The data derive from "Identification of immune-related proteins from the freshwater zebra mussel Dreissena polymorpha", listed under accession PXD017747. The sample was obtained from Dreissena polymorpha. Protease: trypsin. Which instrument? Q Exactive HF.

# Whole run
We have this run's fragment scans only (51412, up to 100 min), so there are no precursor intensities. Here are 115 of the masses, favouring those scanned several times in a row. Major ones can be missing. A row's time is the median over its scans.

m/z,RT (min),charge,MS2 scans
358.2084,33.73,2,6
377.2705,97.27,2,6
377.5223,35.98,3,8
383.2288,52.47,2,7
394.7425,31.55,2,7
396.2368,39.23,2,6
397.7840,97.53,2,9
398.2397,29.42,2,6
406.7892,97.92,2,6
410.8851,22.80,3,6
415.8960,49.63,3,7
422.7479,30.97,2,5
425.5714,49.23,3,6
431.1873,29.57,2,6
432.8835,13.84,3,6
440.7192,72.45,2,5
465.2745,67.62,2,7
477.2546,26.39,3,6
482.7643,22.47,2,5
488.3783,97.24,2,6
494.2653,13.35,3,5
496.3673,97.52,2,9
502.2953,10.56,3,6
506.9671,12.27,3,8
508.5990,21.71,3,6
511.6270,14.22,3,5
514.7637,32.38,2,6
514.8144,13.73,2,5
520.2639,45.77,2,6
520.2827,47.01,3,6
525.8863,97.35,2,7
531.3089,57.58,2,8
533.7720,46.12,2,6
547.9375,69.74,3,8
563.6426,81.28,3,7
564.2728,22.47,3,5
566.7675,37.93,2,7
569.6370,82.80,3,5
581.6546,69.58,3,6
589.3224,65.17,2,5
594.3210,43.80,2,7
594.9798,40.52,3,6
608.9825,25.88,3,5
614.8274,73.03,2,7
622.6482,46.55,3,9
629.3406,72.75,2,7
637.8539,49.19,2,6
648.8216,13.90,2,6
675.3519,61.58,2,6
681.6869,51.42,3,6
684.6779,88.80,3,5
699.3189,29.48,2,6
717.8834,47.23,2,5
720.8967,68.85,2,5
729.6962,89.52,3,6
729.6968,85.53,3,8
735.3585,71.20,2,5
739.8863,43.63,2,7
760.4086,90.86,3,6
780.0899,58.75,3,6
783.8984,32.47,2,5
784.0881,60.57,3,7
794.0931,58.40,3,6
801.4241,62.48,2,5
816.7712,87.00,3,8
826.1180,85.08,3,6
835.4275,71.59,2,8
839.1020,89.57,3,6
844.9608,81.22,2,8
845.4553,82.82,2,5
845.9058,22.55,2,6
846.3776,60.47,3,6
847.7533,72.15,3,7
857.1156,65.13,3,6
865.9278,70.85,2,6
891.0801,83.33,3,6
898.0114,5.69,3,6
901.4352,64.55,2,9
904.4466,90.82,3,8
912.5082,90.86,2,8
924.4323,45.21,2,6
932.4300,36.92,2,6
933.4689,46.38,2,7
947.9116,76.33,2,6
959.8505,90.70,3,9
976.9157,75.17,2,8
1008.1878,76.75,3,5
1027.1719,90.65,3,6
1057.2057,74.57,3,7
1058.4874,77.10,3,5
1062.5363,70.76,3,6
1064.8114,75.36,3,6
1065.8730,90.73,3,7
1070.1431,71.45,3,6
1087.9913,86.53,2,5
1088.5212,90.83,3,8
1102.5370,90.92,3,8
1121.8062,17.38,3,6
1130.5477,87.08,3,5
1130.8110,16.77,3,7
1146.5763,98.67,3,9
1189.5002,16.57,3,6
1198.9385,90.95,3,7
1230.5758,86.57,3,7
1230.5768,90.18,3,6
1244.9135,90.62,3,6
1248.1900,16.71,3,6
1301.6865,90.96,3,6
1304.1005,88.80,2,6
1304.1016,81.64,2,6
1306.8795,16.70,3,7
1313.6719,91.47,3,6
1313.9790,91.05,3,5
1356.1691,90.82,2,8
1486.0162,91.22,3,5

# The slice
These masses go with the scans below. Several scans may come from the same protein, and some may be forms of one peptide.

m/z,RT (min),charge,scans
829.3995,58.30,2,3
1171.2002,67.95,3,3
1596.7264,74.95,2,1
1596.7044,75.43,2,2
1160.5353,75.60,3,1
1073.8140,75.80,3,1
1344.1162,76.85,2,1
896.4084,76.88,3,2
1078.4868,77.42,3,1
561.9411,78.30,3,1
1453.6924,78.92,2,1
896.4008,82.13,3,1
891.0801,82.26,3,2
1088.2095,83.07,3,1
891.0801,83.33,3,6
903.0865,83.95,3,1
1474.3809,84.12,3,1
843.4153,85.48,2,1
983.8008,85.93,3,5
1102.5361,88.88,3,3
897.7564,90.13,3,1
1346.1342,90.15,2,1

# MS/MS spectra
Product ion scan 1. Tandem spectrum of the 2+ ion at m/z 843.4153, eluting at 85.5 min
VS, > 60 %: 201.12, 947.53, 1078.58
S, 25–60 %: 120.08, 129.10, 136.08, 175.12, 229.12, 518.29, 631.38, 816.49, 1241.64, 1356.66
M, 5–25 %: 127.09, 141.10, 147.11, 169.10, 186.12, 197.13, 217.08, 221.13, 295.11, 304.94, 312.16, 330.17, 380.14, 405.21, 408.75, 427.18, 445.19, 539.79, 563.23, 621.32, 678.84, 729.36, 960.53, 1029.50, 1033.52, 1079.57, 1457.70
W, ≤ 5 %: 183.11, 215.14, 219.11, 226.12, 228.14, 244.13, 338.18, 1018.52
Possible sequences:
* DLTDYMMK(cam)ILTER (confidence 75%)
Peak identities:
- imm Y, 136.08
- y1, 175.12
- int. LT-H2O, 197.13
- a2, 201.12
- int. LT, 215.14
- int. TD, 217.08
- b2, 229.12
- int. YM, 295.11
- b3-H2O, 312.16
- b3, 330.17
- int. TDY, 380.14
- y3, 405.21
- y6++, 408.75
- b4-H2O, 427.18
- b4, 445.19
- y4, 518.29
- y8++, 539.79
- y9++, 621.32
- y5, 631.38
- y10++, 678.84
- y11++, 729.36
- y6, 816.49
- y7, 947.53
- y8, 1078.58
- y9, 1241.64
- y10, 1356.66
- y11, 1457.70

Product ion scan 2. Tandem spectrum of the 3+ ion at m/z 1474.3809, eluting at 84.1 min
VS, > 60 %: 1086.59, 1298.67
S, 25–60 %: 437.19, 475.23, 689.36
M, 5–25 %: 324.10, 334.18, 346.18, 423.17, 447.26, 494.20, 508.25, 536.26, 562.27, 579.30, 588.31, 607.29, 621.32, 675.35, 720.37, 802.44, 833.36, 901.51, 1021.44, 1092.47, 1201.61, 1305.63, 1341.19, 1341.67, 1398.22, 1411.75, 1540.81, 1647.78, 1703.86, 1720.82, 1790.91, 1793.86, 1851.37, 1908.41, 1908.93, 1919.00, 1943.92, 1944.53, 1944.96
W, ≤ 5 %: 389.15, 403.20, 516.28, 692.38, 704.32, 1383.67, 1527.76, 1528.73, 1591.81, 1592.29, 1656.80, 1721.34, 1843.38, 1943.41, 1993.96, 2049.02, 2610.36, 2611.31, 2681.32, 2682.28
Possible sequences:
* LC(cam)YVALDFEQEMQIASTSSSLEKSYELPDGQVITIGNER (confidence 99%)
Peak identities:
- int. C(cam)Y, 324.10
- int. YVA, 334.18
- int. QEM, 389.15
- int. C(cam)YV, 423.17
- b3, 437.19
- int. YVAL, 447.26
- y4, 475.23
- int. C(cam)YVA, 494.20
- b4, 536.26
- a5, 579.30
- y5, 588.31
- b5, 607.29
- y6, 689.36
- a6, 692.38
- b6, 720.37
- y7, 802.44
- y8, 901.51
- y10, 1086.59
- y11, 1201.61
- y12, 1298.67
- y24++, 1305.63
- y25++, 1341.19
- y13, 1411.75
- y14, 1540.81
- y15, 1703.86
- y16, 1790.91
- y32++, 1793.86
- y33++, 1851.37
- b34-H2O++, 1908.41
- y17, 1919.00
- b36-NH3++, 1993.96
- y25, 2681.32

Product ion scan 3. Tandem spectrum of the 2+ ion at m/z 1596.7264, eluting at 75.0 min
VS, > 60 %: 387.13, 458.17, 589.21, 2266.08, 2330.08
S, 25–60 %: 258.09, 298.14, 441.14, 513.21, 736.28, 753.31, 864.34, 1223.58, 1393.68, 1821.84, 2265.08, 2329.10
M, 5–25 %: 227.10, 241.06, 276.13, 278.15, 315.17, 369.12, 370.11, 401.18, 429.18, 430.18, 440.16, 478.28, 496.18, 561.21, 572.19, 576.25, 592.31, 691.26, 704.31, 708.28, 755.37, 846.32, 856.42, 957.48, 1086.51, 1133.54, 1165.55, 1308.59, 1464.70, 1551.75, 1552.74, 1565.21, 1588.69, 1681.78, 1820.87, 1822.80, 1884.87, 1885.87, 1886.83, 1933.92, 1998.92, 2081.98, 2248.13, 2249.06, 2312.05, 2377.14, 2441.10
Possible sequences:
* C(cam)PEAMFQPSFLGM(ox)ESAGIHETTYNSIMK (confidence 90%)
Peak identities:
- int. PE, 227.10
- b2, 258.09
- int. FQ, 276.13
- y2, 278.15
- int. PEA, 298.14
- int. NSI, 315.17
- b3-H2O, 369.12
- b3, 387.13
- int. PEAM, 429.18
- a4, 430.18
- b4-H2O, 440.16
- b4, 458.17
- y4, 478.28
- a5, 561.21
- int. PEAMF, 576.25
- b5, 589.21
- y5, 592.31
- int. PEAMFQ, 704.31
- a6, 708.28
- b6, 736.28
- y6, 755.37
- b7-H2O, 846.32
- y7, 856.42
- b7, 864.34
- y8, 957.48
- y9, 1086.51
- y10, 1223.58
- b11, 1308.59
- y12, 1393.68
- y13, 1464.70
- y14, 1551.75
- y14 isotope, 1552.74
- y17, 1884.87
- y17 isotope, 1885.87
- y18-CH4SO, 1933.92
- y21-CH4SO, 2265.08
- y21-CH4SO isotope, 2266.08
- y21-NH3, 2312.05
- y21, 2329.10
- y21 isotope, 2330.08

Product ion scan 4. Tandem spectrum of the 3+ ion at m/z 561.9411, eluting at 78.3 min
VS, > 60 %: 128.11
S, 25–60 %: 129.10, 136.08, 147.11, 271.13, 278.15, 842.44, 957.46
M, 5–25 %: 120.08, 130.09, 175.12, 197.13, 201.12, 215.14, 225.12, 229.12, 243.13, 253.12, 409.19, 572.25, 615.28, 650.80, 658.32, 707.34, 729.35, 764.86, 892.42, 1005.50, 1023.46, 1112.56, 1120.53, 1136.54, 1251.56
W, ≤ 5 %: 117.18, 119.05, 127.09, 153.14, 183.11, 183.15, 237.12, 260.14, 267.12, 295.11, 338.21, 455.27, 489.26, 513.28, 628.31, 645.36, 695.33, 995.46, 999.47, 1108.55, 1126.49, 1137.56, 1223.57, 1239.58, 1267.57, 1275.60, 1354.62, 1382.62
Possible sequences:
* (ac)-LDLAGRDLTDYMMK (confidence 85%)
Peak identities:
- a1, 128.11
- y1-H2O, 129.10
- y1-NH3, 130.09
- imm Y, 136.08
- y1, 147.11
- int. LT-H2O, 197.13
- int. DL-CO, 201.12
- int. LT, 215.14
- int. DL, 229.12
- a2, 243.13
- b2-H2O, 253.12
- y2-H2O, 260.14
- int. YM-CO, 267.12
- b2, 271.13
- y2, 278.15
- int. YM, 295.11
- y3, 409.19
- y4, 572.25
- y10++, 615.28
- y11++, 650.80
- y12++, 707.34
- y13++, 764.86
- b10, 1112.56

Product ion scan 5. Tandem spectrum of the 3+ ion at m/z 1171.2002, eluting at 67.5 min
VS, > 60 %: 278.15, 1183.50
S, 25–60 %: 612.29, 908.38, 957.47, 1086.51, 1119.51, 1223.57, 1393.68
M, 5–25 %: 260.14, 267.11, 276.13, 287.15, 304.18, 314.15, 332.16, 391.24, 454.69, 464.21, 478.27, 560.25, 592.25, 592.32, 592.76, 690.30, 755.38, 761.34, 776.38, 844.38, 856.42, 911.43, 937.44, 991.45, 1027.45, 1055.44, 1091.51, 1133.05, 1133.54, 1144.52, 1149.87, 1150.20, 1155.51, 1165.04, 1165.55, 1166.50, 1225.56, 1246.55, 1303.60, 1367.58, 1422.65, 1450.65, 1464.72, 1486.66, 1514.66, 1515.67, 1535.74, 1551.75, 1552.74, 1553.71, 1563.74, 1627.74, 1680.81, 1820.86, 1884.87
Possible sequences: no reliable match

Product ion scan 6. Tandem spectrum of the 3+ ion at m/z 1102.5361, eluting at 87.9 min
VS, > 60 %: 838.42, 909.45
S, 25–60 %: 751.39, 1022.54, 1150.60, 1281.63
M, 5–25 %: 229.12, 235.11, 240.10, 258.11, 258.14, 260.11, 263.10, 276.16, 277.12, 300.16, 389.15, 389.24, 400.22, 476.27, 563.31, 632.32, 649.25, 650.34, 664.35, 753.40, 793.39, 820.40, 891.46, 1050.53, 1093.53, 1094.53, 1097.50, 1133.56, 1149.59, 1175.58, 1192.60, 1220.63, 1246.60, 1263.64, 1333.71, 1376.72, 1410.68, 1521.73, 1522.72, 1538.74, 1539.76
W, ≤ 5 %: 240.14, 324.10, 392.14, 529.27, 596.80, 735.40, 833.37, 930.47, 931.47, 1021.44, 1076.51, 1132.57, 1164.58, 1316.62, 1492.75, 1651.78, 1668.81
Possible sequences:
* DIK(carb)EKLC(cam)YVALDFEQEMQIASTSSSLEK (confidence 90%)
Peak identities:
- b2, 229.12
- int. DF-CO, 235.11
- int. EQ-H2O, 240.10
- int. EQ, 258.11
- y2-H2O, 258.14
- int. MQ, 260.11
- int. DF, 263.10
- y2, 276.16
- int. FE, 277.12
- int. ALD, 300.16
- int. C(cam)Y, 324.10
- int. QEM, 389.15
- y3, 389.24
- int. DFE, 392.14
- b3, 400.22
- y4, 476.27
- b4, 529.27
- y5, 563.31
- b9++, 596.80
- b10++, 632.32
- y6, 650.34
- y7, 751.39
- b6-NH3, 753.40
- y8-H2O, 820.40
- y8, 838.42
- y9, 909.45
- b7, 930.47
- b7 isotope, 931.47
- y10, 1022.54
- b8-NH3, 1076.51
- b8, 1093.53
- b8 isotope, 1094.53
- y11-H2O, 1132.57
- y11-NH3, 1133.56
- y11, 1150.60
- b9-NH3, 1175.58
- b9, 1192.60
- b10-NH3, 1246.60
- b10, 1263.64
- y12, 1281.63
- y23-NH3++, 1316.62
- b11, 1376.72
- y13, 1410.68
- y14-NH3, 1521.73
- y14-NH3 isotope, 1522.72
- y14, 1538.74
- y14 isotope, 1539.76

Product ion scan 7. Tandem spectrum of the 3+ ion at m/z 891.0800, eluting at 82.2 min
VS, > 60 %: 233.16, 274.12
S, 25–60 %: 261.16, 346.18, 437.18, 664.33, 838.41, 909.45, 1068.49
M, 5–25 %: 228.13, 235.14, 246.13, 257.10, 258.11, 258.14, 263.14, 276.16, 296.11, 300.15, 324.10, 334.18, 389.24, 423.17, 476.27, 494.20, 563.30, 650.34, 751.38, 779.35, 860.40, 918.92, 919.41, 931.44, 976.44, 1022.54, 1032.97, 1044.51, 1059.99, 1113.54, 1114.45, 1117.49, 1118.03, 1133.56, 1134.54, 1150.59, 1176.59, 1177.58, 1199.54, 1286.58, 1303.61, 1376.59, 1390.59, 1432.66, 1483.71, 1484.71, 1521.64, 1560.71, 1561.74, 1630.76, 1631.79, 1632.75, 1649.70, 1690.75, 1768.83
Against scan 2, this peptide measures about 1749.90 Da lighter. Shared peaks include scan 2's b3. Shifted by that mass, divided by the ion's charge: scan 2's y32++ to 918.92 (y16++ here), y33++ to 976.44 (y17++ here).
Possible sequences:
* LC(cam)YVALDFEQEMQIASTSSSLEK and a sodium ion in place of a proton (+21.982 Da), position not fixed by the fragments (confidence 90%)
Peak identities:
- int. YV-CO, 235.14
- a2, 246.13
- int. EQ, 258.11
- y2-H2O, 258.14
- int. YV, 263.14
- b2, 274.12
- y2, 276.16
- int. C(cam)Y-CO, 296.11
- int. ALD, 300.15
- int. C(cam)Y, 324.10
- int. YVA, 334.18
- y3, 389.24
- int. C(cam)YV, 423.17
- b3, 437.18
- y4, 476.27
- int. C(cam)YVA, 494.20
- y5, 563.30
- y6, 650.34
- y7, 751.38
- y8, 838.41
- y9, 909.45
- y16++, 918.92
- y17++, 976.44
- y10, 1022.54
- y18++, 1032.97
- y19-NH3++, 1059.99
- y19++, 1068.49
- y20++, 1118.03
- y11-NH3, 1133.56
- y11, 1150.59
- y21++, 1199.54
- b11, 1390.59
- y13, 1432.66
- b12, 1521.64
- y14, 1560.71
- b13, 1649.70

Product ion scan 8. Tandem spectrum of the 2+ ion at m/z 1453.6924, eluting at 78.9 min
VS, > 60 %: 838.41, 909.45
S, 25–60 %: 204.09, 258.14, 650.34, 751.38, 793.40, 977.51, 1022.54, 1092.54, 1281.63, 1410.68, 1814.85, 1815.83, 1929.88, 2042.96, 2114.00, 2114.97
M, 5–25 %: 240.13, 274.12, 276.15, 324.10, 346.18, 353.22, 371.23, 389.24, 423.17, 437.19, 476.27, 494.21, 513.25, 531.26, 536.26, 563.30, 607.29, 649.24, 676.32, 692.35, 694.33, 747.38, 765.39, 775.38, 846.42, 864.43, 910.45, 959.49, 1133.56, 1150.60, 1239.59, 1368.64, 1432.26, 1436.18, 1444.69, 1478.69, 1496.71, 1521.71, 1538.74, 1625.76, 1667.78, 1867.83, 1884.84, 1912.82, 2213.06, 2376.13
Compared with scan 7, the neutral mass is about 235.15 Da heavier. The peaks in common include that scan's y4, y5, y6, y7, y8, y9, y10 and y11. Shifted by that mass: that scan's b11 to 1625.76 (b13 here), b13 to 1884.84 (b15 here), y13 to 1667.78 (y15 here).
Possible sequences:
* EKLC(cam)YVALDFEQEMQIASTSSSLEK (confidence 99%)
Peak identities:
- b2-H2O, 240.13
- b2, 258.14
- int. LC(cam), 274.12
- y2, 276.15
- int. C(cam)Y, 324.10
- b3-H2O, 353.22
- b3, 371.23
- y3, 389.24
- int. C(cam)YV, 423.17
- int. LC(cam)Y, 437.19
- y4, 476.27
- int. C(cam)YVA, 494.21
- b4-H2O, 513.25
- b4, 531.26
- int. LC(cam)YV, 536.26
- y5, 563.30
- y6, 650.34
- b5-H2O, 676.32
- b5, 694.33
- y7, 751.38
- b6-H2O, 775.38
- b6, 793.40
- y8, 838.41
- b7-H2O, 846.42
- b7, 864.43
- y9, 909.45
- b8-H2O, 959.49
- b8, 977.51
- y10, 1022.54
- b9, 1092.54
- y11-NH3, 1133.56
- y11, 1150.60
- b10, 1239.59
- y12, 1281.63
- b11, 1368.64
- y13, 1410.68
- precursor-H2O++, 1444.69
- b12-H2O, 1478.69
- b12, 1496.71
- y14-NH3, 1521.71
- y14, 1538.74
- b13, 1625.76
- y15, 1667.78
- y16, 1814.85
- b15-NH3, 1867.83
- b15, 1884.84
- y17-NH3, 1912.82
- y17, 1929.88
- y18, 2042.96
- y19, 2114.00
- y20, 2213.06
- y21, 2376.13

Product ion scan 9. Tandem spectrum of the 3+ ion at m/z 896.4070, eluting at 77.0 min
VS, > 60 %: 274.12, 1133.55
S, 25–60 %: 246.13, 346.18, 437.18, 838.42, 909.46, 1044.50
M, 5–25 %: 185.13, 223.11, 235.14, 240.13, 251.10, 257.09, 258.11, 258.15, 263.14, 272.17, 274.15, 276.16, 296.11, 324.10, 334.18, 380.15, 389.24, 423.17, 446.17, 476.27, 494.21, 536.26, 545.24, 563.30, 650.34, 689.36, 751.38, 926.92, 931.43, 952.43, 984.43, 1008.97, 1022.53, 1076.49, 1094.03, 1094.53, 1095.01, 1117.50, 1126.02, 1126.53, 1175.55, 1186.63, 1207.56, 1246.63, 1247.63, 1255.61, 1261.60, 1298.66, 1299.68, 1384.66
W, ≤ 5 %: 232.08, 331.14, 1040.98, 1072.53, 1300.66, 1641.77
Compared with scan 7, this peptide measures about 15.98 Da heavier. Shared peaks include scan 7's y3, y4, y5, y6, y7, y8, y9 and y10. Shifted by that mass, divided by the ion's charge: that scan's y16++ to 926.92, y17++ to 984.43, y18++ to 1040.98, y19++ to 1076.49, y20++ to 1126.02.
Possible sequences:
* LC(cam)YVALDFEQEMQIASTSSSLEK + a potassium ion in place of a proton (+37.956 Da) (site open) (confidence 90%)
Peak identities:
- int. AL, 185.13
- int. YV-CO, 235.14
- a2, 246.13
- int. QE, 258.11
- y2-H2O, 258.15
- int. YV, 263.14
- b2, 274.12
- y2, 276.16
- int. C(cam)Y-CO, 296.11
- int. C(cam)Y, 324.10
- int. YVA, 334.18
- y3, 389.24
- int. C(cam)YV, 423.17
- b3, 437.18
- y4, 476.27
- int. C(cam)YVA, 494.21
- b4, 536.26
- y5, 563.30
- y6, 650.34
- y7, 751.38
- y8, 838.42
- y9, 909.46
- y16++, 926.92
- y17++, 984.43
- y10, 1022.53
- y18++, 1040.98
- y19++, 1076.49
- y20-NH3++, 1117.50
- y20++, 1126.02
- y11-NH3, 1133.55
- y21++, 1207.56

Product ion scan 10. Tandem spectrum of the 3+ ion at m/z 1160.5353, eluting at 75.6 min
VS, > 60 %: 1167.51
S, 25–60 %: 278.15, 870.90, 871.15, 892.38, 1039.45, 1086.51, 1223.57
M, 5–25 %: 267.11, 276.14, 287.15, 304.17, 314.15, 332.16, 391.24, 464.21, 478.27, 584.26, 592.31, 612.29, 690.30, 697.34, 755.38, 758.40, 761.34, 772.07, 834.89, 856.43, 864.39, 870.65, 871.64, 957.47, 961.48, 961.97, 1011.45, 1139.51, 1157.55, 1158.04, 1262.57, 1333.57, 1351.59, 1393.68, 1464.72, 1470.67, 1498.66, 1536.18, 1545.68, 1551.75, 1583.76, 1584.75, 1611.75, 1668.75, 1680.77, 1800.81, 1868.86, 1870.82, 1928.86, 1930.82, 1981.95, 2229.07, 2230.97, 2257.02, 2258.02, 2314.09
Against scan 3, the neutral mass is about 287.15 Da heavier. Recurring here: scan 3's y6, y7, y8, y9, y10, y12, y13 and y14.
Possible sequences:
* FRC(cam)PEAMFQPSFLGMESAGIHETTYNSIMK (confidence 99%)
Peak identities:
- int. HE, 267.11
- int. FQ, 276.14
- y2, 278.15
- b2-NH3, 287.15
- b2, 304.17
- int. PSF-H2O, 314.15
- int. PSF, 332.16
- y3, 391.24
- b3, 464.21
- y4, 478.27
- b9++, 584.26
- y5, 592.31
- y10++, 612.29
- b5, 690.30
- y12++, 697.34
- y6, 755.38
- b6, 761.34
- b14++, 834.89
- y7, 856.43
- a7, 864.39
- b7, 892.38
- y8, 957.47
- a8, 1011.45
- b8, 1039.45
- y9, 1086.51
- a9, 1139.51
- b9, 1167.51
- y10, 1223.57
- b11-H2O, 1333.57
- b11, 1351.59
- y12, 1393.68
- y13, 1464.72
- a12, 1470.67
- b12, 1498.66
- b27-H2O++, 1536.18
- y14, 1551.75
- a13, 1583.76
- a13 isotope, 1584.75
- b13, 1611.75
- b14, 1668.75
- y15, 1680.77
- y17, 1868.86
- b16, 1928.86
- y18, 1981.95
- b20, 2257.02
- b20 isotope, 2258.02

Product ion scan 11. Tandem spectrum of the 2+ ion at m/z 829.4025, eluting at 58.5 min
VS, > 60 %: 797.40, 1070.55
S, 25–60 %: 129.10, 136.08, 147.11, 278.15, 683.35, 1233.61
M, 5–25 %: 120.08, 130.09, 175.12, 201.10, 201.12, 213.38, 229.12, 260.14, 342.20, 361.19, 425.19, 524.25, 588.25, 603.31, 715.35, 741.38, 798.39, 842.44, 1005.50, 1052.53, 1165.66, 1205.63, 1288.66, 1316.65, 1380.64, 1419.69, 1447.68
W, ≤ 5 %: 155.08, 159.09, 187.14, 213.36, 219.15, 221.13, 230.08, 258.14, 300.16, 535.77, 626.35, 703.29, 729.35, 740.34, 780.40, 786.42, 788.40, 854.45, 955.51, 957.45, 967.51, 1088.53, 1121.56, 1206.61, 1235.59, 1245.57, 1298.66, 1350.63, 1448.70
Possible sequences:
* LDLAGRDLTDYM(ox)MK (confidence 98%)
Peak identities:
- y1-H2O, 129.10
- y1-NH3, 130.09
- imm Y, 136.08
- y1, 147.11
- a2, 201.12
- b2, 229.12
- y2-H2O, 260.14
- y2, 278.15
- int. DLA, 300.16
- b3, 342.20
- y3-CH4SO, 361.19
- y3, 425.19
- y4-CH4SO, 524.25
- b10++, 535.77
- y4, 588.25
- b6, 626.35
- y12-CH4SO++, 683.35
- y12++, 715.35
- b7, 741.38
- precursor-CH4SO++, 797.40
- b9, 955.51
- b10-H2O, 1052.53
- b10, 1070.55
- b11, 1233.61
- y10, 1245.57
- b12-CH4SO, 1316.65
- b12, 1380.64

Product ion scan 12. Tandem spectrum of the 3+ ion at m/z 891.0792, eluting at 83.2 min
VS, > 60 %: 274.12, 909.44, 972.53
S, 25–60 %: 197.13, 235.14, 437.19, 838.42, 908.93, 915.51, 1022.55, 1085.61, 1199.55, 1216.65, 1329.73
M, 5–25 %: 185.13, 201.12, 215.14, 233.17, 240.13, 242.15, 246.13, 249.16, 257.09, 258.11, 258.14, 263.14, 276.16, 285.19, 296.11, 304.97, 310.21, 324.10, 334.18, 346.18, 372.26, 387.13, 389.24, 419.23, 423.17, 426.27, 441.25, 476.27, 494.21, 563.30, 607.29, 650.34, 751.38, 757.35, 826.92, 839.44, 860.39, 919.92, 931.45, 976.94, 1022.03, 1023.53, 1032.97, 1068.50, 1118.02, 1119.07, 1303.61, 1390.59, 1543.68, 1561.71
Same precursor as scan 7. A modification may sit on another residue here, which would move the fragments between the two sites. Shared peaks include scan 7's y7, y8, y9, y10, y18++, y19++, y20++ and y21++.
Possible sequences:
* LC(cam)YVALDFEQEMQIASTSSSLEK plus a sodium ion in place of a proton (+21.982 Da), site not determined (confidence 90%)
Peak identities:
- int. AL, 185.13
- int. SL, 201.12
- int. YV-CO, 235.14
- int. QI, 242.15
- a2, 246.13
- int. EQ, 258.11
- y2-H2O, 258.14
- int. YV, 263.14
- b2, 274.12
- y2, 276.16
- int. C(cam)Y-CO, 296.11
- int. C(cam)Y, 324.10
- int. YVA, 334.18
- y3, 389.24
- int. C(cam)YV, 423.17
- b3, 437.19
- y4, 476.27
- int. C(cam)YVA, 494.21
- y5, 563.30
- b5, 607.29
- y6, 650.34
- y7, 751.38
- y8, 838.42
- y9, 909.44
- y10, 1022.55
- y18++, 1032.97
- y19++, 1068.50
- y20++, 1118.02
- y21++, 1199.55
- b11, 1390.59

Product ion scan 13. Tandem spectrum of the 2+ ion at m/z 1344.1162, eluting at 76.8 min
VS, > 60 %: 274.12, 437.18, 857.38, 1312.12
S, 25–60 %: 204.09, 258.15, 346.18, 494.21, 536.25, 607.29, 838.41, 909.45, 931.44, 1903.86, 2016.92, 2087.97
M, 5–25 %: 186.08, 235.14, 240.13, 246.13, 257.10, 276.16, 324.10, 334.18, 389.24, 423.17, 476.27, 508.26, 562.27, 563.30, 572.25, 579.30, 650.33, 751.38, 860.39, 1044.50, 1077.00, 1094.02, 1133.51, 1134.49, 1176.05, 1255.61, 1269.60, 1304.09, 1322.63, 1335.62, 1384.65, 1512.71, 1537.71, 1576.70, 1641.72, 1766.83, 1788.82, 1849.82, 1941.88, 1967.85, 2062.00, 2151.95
Relative to scan 7, this peptide measures about 16.00 Da heavier. Recurring here: scan 7's y2, y3, y4, y5, y6, y7, y8 and y9.
Possible sequences:
* LC(cam)YVALDFEQEM(ox)QIASTSSSLEK + a sodium ion in place of a proton (+21.982 Da) (site open) (confidence 90%)
Peak identities:
- a2, 246.13
- y2-H2O, 258.15
- b2, 274.12
- y2, 276.16
- int. C(cam)Y, 324.10
- int. YVA, 334.18
- y3, 389.24
- int. C(cam)YV, 423.17
- b3, 437.18
- y4, 476.27
- int. C(cam)YVA, 494.21
- a4, 508.26
- b4, 536.25
- y5, 563.30
- a5, 579.30
- b5, 607.29
- y6, 650.33
- y7, 751.38
- y8, 838.41
- b7, 857.38
- y9, 909.45
- b9, 1133.51
- precursor-CH4SO++, 1312.12
- precursor-NH3++, 1335.62
- y14-NH3, 1537.71
- y16-CH4SO, 1766.83
- b15, 1849.82
- y17, 1967.85
- y18-CH4SO, 2016.92
- y19-CH4SO, 2087.97
- y19, 2151.95

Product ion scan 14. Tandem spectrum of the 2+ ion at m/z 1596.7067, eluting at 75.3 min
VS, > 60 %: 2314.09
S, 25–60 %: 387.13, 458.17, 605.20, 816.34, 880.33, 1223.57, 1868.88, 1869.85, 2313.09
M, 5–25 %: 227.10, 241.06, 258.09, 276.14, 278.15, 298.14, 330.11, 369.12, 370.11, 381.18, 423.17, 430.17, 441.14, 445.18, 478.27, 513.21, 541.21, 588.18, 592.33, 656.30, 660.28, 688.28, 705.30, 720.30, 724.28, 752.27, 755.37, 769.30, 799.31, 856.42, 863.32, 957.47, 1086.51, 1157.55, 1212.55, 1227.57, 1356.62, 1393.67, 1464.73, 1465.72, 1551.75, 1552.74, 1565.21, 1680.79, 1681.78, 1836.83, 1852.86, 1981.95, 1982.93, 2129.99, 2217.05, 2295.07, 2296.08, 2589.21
The same precursor as scan 3 and at about the same time. A modification may sit on another residue here, which would move the fragments between the two sites. Shared peaks include that scan's y6, y7, y8, y9, y10, y12, y13 and y14.
Possible sequences:
* C(cam)PEAM(ox)FQPSFLGMESAGIHETTYNSIMK (confidence 85%)
* C(cam)PESMFQPSFLGMESAGIHETTYNSIMK (confidence 10%)
Another sequence also explains some of the peaks.
Peak identities (top candidate):
- int. PE, 227.10
- b2, 258.09
- int. FQ, 276.14
- y2, 278.15
- int. PEA, 298.14
- b3-H2O, 369.12
- b3, 387.13
- int. M(ox)FQ, 423.17
- a4, 430.17
- b4, 458.17
- y4, 478.27
- b5-CH4SO, 541.21
- b5, 605.20
- b6-CH4SO, 688.28
- int. PEAM(ox)FQ, 720.30
- a6, 724.28
- b6, 752.27
- y6, 755.37
- b7-CH4SO, 816.34
- y7, 856.42
- b7, 880.33
- y8, 957.47
- y9, 1086.51
- y22-NH3++, 1212.55
- y10, 1223.57
- y12, 1393.67
- y13, 1464.73
- y13 isotope, 1465.72
- y14, 1551.75
- y14 isotope, 1552.74
- y15, 1680.79
- y15 isotope, 1681.78
- y18, 1981.95
- y18 isotope, 1982.93
- y21-H2O, 2295.07
- y21-NH3, 2296.08
- y21, 2313.09
- y21 isotope, 2314.09

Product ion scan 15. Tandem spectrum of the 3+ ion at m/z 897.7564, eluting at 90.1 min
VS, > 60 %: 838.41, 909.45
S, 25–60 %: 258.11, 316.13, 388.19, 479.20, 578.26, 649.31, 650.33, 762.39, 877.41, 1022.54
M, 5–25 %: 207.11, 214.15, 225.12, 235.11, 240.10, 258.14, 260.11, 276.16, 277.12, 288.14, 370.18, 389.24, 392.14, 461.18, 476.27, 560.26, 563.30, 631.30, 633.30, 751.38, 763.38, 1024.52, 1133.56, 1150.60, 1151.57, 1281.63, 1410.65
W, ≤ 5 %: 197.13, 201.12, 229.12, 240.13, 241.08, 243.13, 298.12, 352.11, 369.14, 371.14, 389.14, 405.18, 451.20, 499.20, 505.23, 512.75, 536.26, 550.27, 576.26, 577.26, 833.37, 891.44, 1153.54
Relative to scan 9, the neutral mass is about 4.05 Da heavier. Recurring here: scan 9's y3, y4, y5, y6, y7, y8, y9 and y10.
Possible sequences:
* (ac)-LC(cam)YVALDFEQEMQIASTSSSLEK (confidence 90%)
Peak identities:
- int. SL, 201.12
- int. LE-H2O, 225.12
- int. LD, 229.12
- int. EQ-H2O, 240.10
- int. LE, 243.13
- int. EQ, 258.11
- y2-H2O, 258.14
- int. MQ, 260.11
- y2, 276.16
- int. FE, 277.12
- a2, 288.14
- b2-H2O, 298.12
- b2, 316.13
- y3, 389.24
- int. DFE, 392.14
- int. FEQ, 405.18
- a3, 451.20
- b3-H2O, 461.18
- y4, 476.27
- b3, 479.20
- int. LDFE, 505.23
- b4-H2O, 560.26
- y5, 563.30
- b4, 578.26
- b5-H2O, 631.30
- b5, 649.31
- y6, 650.33
- y7, 751.38
- b6, 762.39
- y8, 838.41
- b7, 877.41
- y9-H2O, 891.44
- y9, 909.45
- y10, 1022.54
- y11-NH3, 1133.56
- y11, 1150.60
- b9, 1153.54
- y12, 1281.63

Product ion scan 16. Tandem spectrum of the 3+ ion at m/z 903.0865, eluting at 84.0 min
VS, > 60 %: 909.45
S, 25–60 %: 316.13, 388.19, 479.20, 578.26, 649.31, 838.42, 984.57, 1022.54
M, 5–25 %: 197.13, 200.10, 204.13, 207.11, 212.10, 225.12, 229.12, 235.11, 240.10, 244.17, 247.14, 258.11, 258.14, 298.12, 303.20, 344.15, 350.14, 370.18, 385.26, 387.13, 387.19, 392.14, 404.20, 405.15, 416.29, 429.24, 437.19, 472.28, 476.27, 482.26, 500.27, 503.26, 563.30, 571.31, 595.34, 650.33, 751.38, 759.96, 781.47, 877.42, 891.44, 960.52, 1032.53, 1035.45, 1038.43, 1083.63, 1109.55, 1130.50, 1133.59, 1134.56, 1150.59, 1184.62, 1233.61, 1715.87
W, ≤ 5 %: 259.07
Against scan 15, the neutral mass is about 15.99 Da heavier. The peaks in common include that scan's y4, y5, y6, y7, y8, y9, y10 and y11.
Possible sequences:
* (ac)-LC(cam)YVALDFEQEM(ox)QIASTSSSLEK (confidence 90%)
Peak identities:
- int. LD, 229.12
- int. EQ-H2O, 240.10
- int. EQ, 258.11
- y2-H2O, 258.14
- b2-H2O, 298.12
- b2, 316.13
- int. QEM(ox)-H2O, 387.13
- int. QEM(ox), 405.15
- y4, 476.27
- b3, 479.20
- y10-NH3++, 503.26
- y5, 563.30
- b4, 578.26
- b5, 649.31
- y6, 650.33
- y7, 751.38
- y8, 838.42
- b7, 877.42
- y9-H2O, 891.44
- y9, 909.45
- y10, 1022.54
- y11-NH3, 1133.59
- y11, 1150.59

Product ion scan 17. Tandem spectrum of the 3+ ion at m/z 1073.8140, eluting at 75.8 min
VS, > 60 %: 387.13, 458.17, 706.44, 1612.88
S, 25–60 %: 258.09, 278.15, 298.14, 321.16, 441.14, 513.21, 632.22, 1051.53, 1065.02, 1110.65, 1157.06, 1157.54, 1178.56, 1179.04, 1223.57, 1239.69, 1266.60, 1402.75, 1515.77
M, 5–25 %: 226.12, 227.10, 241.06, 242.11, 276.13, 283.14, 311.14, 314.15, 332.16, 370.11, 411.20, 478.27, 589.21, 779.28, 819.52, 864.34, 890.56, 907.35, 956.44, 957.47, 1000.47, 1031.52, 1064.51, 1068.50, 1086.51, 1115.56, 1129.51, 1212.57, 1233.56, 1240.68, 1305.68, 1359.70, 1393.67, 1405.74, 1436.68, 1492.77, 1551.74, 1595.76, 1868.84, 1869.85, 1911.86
Possible sequences: unassigned

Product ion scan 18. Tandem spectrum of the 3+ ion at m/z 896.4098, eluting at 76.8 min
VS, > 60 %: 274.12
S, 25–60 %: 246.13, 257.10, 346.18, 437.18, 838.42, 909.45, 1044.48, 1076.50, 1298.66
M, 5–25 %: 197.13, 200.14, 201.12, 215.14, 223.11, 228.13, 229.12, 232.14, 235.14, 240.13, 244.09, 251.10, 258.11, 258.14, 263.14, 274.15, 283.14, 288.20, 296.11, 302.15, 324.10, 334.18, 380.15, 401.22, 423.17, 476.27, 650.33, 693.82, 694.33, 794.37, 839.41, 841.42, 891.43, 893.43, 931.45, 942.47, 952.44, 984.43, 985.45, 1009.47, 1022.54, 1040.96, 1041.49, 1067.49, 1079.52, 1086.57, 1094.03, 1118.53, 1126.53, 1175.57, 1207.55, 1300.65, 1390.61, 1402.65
The same neutral mass as scan 13, in a different charge state and at about the same time. Recurring here: scan 13's b2, b3, y4, y6, y8 and y9.
Possible sequences:
* LC(cam)YVALDFEQEM(ox)QIASTSSSLEK with a sodium ion in place of a proton (+21.982 Da) (unlocalised) (confidence 90%)
Peak identities:
- a2, 246.13
- y2-H2O, 258.14
- b2, 274.12
- int. YVA, 334.18
- int. C(cam)YV, 423.17
- b3, 437.18
- y4, 476.27
- y6, 650.33
- y8, 838.42
- y9-H2O, 891.43
- y9, 909.45
- y17++, 984.43
- y10, 1022.54
- y18++, 1040.96
- y19-H2O++, 1067.49
- y19++, 1076.50
- y21++, 1207.55
- b11, 1390.61

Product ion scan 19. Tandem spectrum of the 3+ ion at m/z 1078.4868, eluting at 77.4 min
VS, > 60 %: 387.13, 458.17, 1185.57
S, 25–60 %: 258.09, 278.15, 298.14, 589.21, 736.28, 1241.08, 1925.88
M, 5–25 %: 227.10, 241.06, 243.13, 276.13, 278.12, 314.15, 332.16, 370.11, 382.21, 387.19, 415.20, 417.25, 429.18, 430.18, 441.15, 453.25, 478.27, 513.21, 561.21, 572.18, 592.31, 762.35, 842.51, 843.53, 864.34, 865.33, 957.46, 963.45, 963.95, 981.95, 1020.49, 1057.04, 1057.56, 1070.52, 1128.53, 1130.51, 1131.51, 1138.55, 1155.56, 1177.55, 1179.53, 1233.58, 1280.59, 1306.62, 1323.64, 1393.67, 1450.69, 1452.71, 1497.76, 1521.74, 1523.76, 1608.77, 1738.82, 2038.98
Compared with scan 3, the neutral mass is about 41.00 Da heavier. Recurring here: that scan's b4, b5, b6, b7, y2, y4, y5 and y8. Moved by the same mass: scan 3's y17 to 1925.88.
Possible sequences:
* C(cam)PEAMFQPSFLGMESAGIH(cam)ETTYNSIMK (confidence 65%)
* C(cam)PEAMFQPSFLGMESAGIHE(cam)TTYNSIMK (confidence 5%)
The fragments leave the site open.
Peak identities (top candidate):
- int. PE, 227.10
- b2, 258.09
- int. FQ, 276.13
- y2, 278.15
- int. PEA, 298.14
- int. PSF-H2O, 314.15
- int. PSF, 332.16
- b3, 387.13
- int. PEAM, 429.18
- a4, 430.18
- b4, 458.17
- y4, 478.27
- a5, 561.21
- b5, 589.21
- y5, 592.31
- b6, 736.28
- b7, 864.34
- y8, 957.46
- y17++, 963.45
- y17++ isotope, 963.95
- y20-NH3++, 1128.53
- y21++, 1185.57
- y22-NH3++, 1241.08
- y10, 1280.59
- y11, 1393.67
- y12, 1450.69
- y13, 1521.74
- y14, 1608.77
- y17, 1925.88
- y18, 2038.98

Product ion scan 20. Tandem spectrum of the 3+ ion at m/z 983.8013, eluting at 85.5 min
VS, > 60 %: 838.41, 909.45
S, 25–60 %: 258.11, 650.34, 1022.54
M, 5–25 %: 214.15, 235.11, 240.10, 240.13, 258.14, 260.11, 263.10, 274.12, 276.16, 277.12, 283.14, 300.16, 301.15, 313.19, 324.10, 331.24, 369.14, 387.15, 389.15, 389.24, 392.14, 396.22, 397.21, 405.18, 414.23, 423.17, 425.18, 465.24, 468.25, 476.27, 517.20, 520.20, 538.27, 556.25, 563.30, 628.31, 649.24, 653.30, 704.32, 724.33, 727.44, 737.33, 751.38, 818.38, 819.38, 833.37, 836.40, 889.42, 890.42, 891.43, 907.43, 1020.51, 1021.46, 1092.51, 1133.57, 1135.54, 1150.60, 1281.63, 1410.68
Relative to scan 8, the neutral mass is about 43.01 Da heavier. Recurring here: scan 8's y6, y7, y8, y9, y10, y11, y12 and y13. Shifted by that mass: that scan's b2 to 301.15, b3 to 414.23, b5 to 737.33, b6 to 836.40, b7 to 907.43.
Possible sequences:
* EK(carb)LC(cam)YVALDFEQEMQIASTSSSLEK (confidence 85%)
Peak identities:
- int. DF-CO, 235.11
- int. EQ-H2O, 240.10
- int. EQ, 258.11
- y2-H2O, 258.14
- int. MQ, 260.11
- int. DF, 263.10
- int. LC(cam), 274.12
- y2, 276.16
- int. FE, 277.12
- b2-H2O, 283.14
- int. ALD, 300.16
- b2, 301.15
- int. QIA, 313.19
- int. C(cam)Y, 324.10
- int. EQE-H2O, 369.14
- int. EQE, 387.15
- int. QEM, 389.15
- y3, 389.24
- int. DFE, 392.14
- b3-H2O, 396.22
- b3-NH3, 397.21
- int. FEQ, 405.18
- b3, 414.23
- int. C(cam)YV, 423.17
- y4, 476.27
- int. QEMQ, 517.20
- int. DFEQ, 520.20
- b4-H2O, 556.25
- y5, 563.30
- y6, 650.34
- b5, 737.33
- y7, 751.38
- b6-H2O, 818.38
- b6-NH3, 819.38
- b6, 836.40
- y8, 838.41
- b7-H2O, 889.42
- b7-NH3, 890.42
- y9-H2O, 891.43
- b7, 907.43
- y9, 909.45
- b8, 1020.51
- y10, 1022.54
- y11-NH3, 1133.57
- b9, 1135.54
- y11, 1150.60
- y12, 1281.63
- y13, 1410.68

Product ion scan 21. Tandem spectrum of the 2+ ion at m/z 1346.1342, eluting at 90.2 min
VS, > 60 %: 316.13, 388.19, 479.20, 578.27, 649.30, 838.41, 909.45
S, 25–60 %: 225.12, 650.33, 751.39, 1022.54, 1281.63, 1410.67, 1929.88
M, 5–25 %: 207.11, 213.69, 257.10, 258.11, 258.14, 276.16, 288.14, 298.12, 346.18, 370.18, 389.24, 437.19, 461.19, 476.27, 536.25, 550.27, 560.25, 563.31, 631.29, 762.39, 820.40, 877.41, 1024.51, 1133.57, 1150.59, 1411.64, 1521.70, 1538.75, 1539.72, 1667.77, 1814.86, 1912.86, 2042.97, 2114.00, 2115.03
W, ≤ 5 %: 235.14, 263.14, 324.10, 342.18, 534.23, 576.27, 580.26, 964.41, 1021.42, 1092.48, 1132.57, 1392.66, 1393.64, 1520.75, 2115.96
Same neutral mass as scan 15, in a different charge state and at about the same time. The peaks in common include that scan's y5, y6, y7, y8, y9, y10, y11 and y12.
Possible sequences:
* (ac)-LC(cam)YVALDFEQEMQIASTSSSLEK (confidence 85%)
Peak identities:
- int. YV-CO, 235.14
- int. EQ, 258.11
- y2-H2O, 258.14
- int. YV, 263.14
- y2, 276.16
- a2, 288.14
- b2-H2O, 298.12
- b2, 316.13
- int. C(cam)Y, 324.10
- y3, 389.24
- b3-H2O, 461.19
- y4, 476.27
- b3, 479.20
- a4, 550.27
- b4-H2O, 560.25
- y5, 563.31
- b4, 578.27
- b5-H2O, 631.29
- b5, 649.30
- y6, 650.33
- y7, 751.39
- b6, 762.39
- y8-H2O, 820.40
- y8, 838.41
- b7, 877.41
- y9, 909.45
- y10, 1022.54
- y11-H2O, 1132.57
- y11-NH3, 1133.57
- y11, 1150.59
- y12, 1281.63
- y13-H2O, 1392.66
- y13-NH3, 1393.64
- y13, 1410.67
- y14-H2O, 1520.75
- y14-NH3, 1521.70
- y14, 1538.75
- y15, 1667.77
- y16, 1814.86
- y17-NH3, 1912.86
- y17, 1929.88
- y18, 2042.97
- y19, 2114.00

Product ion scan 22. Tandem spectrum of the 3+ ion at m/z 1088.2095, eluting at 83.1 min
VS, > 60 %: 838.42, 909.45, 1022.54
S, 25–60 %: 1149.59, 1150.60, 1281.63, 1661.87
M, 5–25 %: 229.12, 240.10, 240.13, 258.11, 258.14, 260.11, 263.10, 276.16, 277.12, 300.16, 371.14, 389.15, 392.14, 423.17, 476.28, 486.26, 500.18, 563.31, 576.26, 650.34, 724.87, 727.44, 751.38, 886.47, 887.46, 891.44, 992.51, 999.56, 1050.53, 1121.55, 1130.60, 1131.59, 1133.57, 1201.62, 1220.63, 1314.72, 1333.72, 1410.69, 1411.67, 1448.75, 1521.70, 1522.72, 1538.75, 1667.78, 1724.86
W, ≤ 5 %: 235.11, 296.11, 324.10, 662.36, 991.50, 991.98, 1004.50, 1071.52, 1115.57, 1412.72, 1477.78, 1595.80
Against scan 6, this peptide measures about 42.98 Da lighter. The peaks in common include that scan's y7, y8, y9, y10, y11, y12, y13 and y14. Moved by the same mass: scan 6's b8 to 1050.53, b10 to 1220.63, b11 to 1333.72.
Possible sequences:
* DIKEKLC(cam)YVALDFEQEMQIASTSSSLEK (confidence 90%)
Peak identities:
- b2, 229.12
- int. DF-CO, 235.11
- int. EQ-H2O, 240.10
- int. EQ, 258.11
- y2-H2O, 258.14
- int. MQ, 260.11
- int. DF, 263.10
- y2, 276.16
- int. FE, 277.12
- int. C(cam)Y-CO, 296.11
- int. ALD, 300.16
- int. C(cam)Y, 324.10
- int. QEM-H2O, 371.14
- int. QEM, 389.15
- int. DFE, 392.14
- int. C(cam)YV, 423.17
- y4, 476.28
- b4, 486.26
- y5, 563.31
- y6, 650.34
- b12++, 724.87
- b6, 727.44
- y7, 751.38
- y8, 838.42
- b7, 887.46
- y9-H2O, 891.44
- y9, 909.45
- b16++, 991.50
- y10, 1022.54
- b8, 1050.53
- b9-H2O, 1131.59
- y11-NH3, 1133.57
- b9, 1149.59
- y11, 1150.60
- b10, 1220.63
- y12, 1281.63
- b11, 1333.72
- y13, 1410.69
- b12, 1448.75
- y14-NH3, 1521.70
- y14, 1538.75
- b13, 1595.80
- y15, 1667.78
- b14, 1724.86

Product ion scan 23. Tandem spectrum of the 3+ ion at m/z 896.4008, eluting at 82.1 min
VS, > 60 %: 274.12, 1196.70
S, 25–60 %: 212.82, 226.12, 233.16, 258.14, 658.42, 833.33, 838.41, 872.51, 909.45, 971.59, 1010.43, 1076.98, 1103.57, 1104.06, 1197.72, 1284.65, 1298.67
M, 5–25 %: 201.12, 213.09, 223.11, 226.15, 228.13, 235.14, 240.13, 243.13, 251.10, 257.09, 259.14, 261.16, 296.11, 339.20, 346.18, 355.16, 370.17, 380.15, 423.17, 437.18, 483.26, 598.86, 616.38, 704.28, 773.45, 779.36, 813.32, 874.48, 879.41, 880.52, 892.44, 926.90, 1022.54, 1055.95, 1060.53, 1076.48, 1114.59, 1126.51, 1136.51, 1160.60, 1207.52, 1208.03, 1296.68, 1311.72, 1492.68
Possible sequences:
* LC(cam)YVALDFEQEMQIASTSSSLEK with a calcium ion in place of two protons (+37.947 Da); the site is not settled (confidence 40%)
Peak identities:
- y2-H2O, 258.14
- b2, 274.12
- b3, 437.18
- y8, 838.41
- y9, 909.45
- y16++, 926.90
- y10, 1022.54
- y19++, 1076.48
- y19++ isotope, 1076.98
- y21++, 1207.52
- y21++ isotope, 1208.03

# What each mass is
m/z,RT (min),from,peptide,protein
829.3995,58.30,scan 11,LDLAGRDLTDYM(ox)MK,Actin (A0A9D4QYS5)
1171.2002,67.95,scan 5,unlabelled,-
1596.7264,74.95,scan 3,C(cam)PEAMFQPSFLGM(ox)ESAGIHETTYNSIMK,Actin (A0A9D4QYS5)
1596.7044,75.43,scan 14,C(cam)PEAM(ox)FQPSFLGMESAGIHETTYNSIMK,Actin (A0A9D4QYS5)
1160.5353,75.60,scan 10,FRC(cam)PEAMFQPSFLGMESAGIHETTYNSIMK,Actin (A0A9D4QYS5)
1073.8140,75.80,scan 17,unlabelled,-
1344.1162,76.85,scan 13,LC(cam)YVALDFEQEM(ox)QIASTSSSLEK with a sodium ion in place of a proton (+21.982 Da) (unlocalised),Actin (A0A9D4QYS5)
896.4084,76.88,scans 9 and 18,"LC(cam)YVALDFEQEMQIASTSSSLEK and a potassium ion in place of a proton (+37.956 Da), position not fixed by the fragments",Actin (A0A9D4QYS5)
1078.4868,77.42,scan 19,C(cam)PEAMFQPSFLGMESAGIH(cam)ETTYNSIMK (uncertain),"Actin (A0A9D4QYS5), if the peptide is right"
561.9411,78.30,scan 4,(ac)-LDLAGRDLTDYMMK,Actin (A0A9D4QYS5)
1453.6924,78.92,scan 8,EKLC(cam)YVALDFEQEMQIASTSSSLEK,Actin (A0A9D4QYS5)
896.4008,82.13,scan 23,LC(cam)YVALDFEQEMQIASTSSSLEK with a calcium ion in place of two protons (+37.947 Da) (unlocalised) (only a guess),"Actin (A0A9D4QYS5), if the peptide is right"
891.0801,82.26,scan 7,"LC(cam)YVALDFEQEMQIASTSSSLEK and a sodium ion in place of a proton (+21.982 Da), position not fixed by the fragments",Actin (A0A9D4QYS5)
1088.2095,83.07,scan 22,DIKEKLC(cam)YVALDFEQEMQIASTSSSLEK,Actin (A0A9D4QYS5)
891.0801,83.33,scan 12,LC(cam)YVALDFEQEMQIASTSSSLEK with a sodium ion in place of a proton (+21.982 Da); the site is not settled,Actin (A0A9D4QYS5)
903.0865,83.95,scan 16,(ac)-LC(cam)YVALDFEQEM(ox)QIASTSSSLEK,Actin (A0A9D4QYS5)
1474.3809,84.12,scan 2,LC(cam)YVALDFEQEMQIASTSSSLEKSYELPDGQVITIGNER,Actin (A0A9D4QYS5)
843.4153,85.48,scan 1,DLTDYMMK(cam)ILTER (uncertain),"Actin (A0A9D4QYS5), if the peptide is right"
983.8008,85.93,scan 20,EK(carb)LC(cam)YVALDFEQEMQIASTSSSLEK,Actin (A0A9D4QYS5)
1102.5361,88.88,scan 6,DIK(carb)EKLC(cam)YVALDFEQEMQIASTSSSLEK,Actin (A0A9D4QYS5)
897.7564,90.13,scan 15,(ac)-LC(cam)YVALDFEQEMQIASTSSSLEK,Actin (A0A9D4QYS5)
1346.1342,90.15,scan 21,(ac)-LC(cam)YVALDFEQEMQIASTSSSLEK,Actin (A0A9D4QYS5)

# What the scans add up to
- Scans 2, 3, 4, 6, 7, 8, 9, 10, 11, 12, 13, 14, 15, 16, 18, 20, 21 and 22: 7 peptides of Actin (DPMN_090958, A0A9D4QYS5). These scans cover residues 179-192 and 212-285 of its 376 residues. Scans 1, 19 and 23 may belong here too.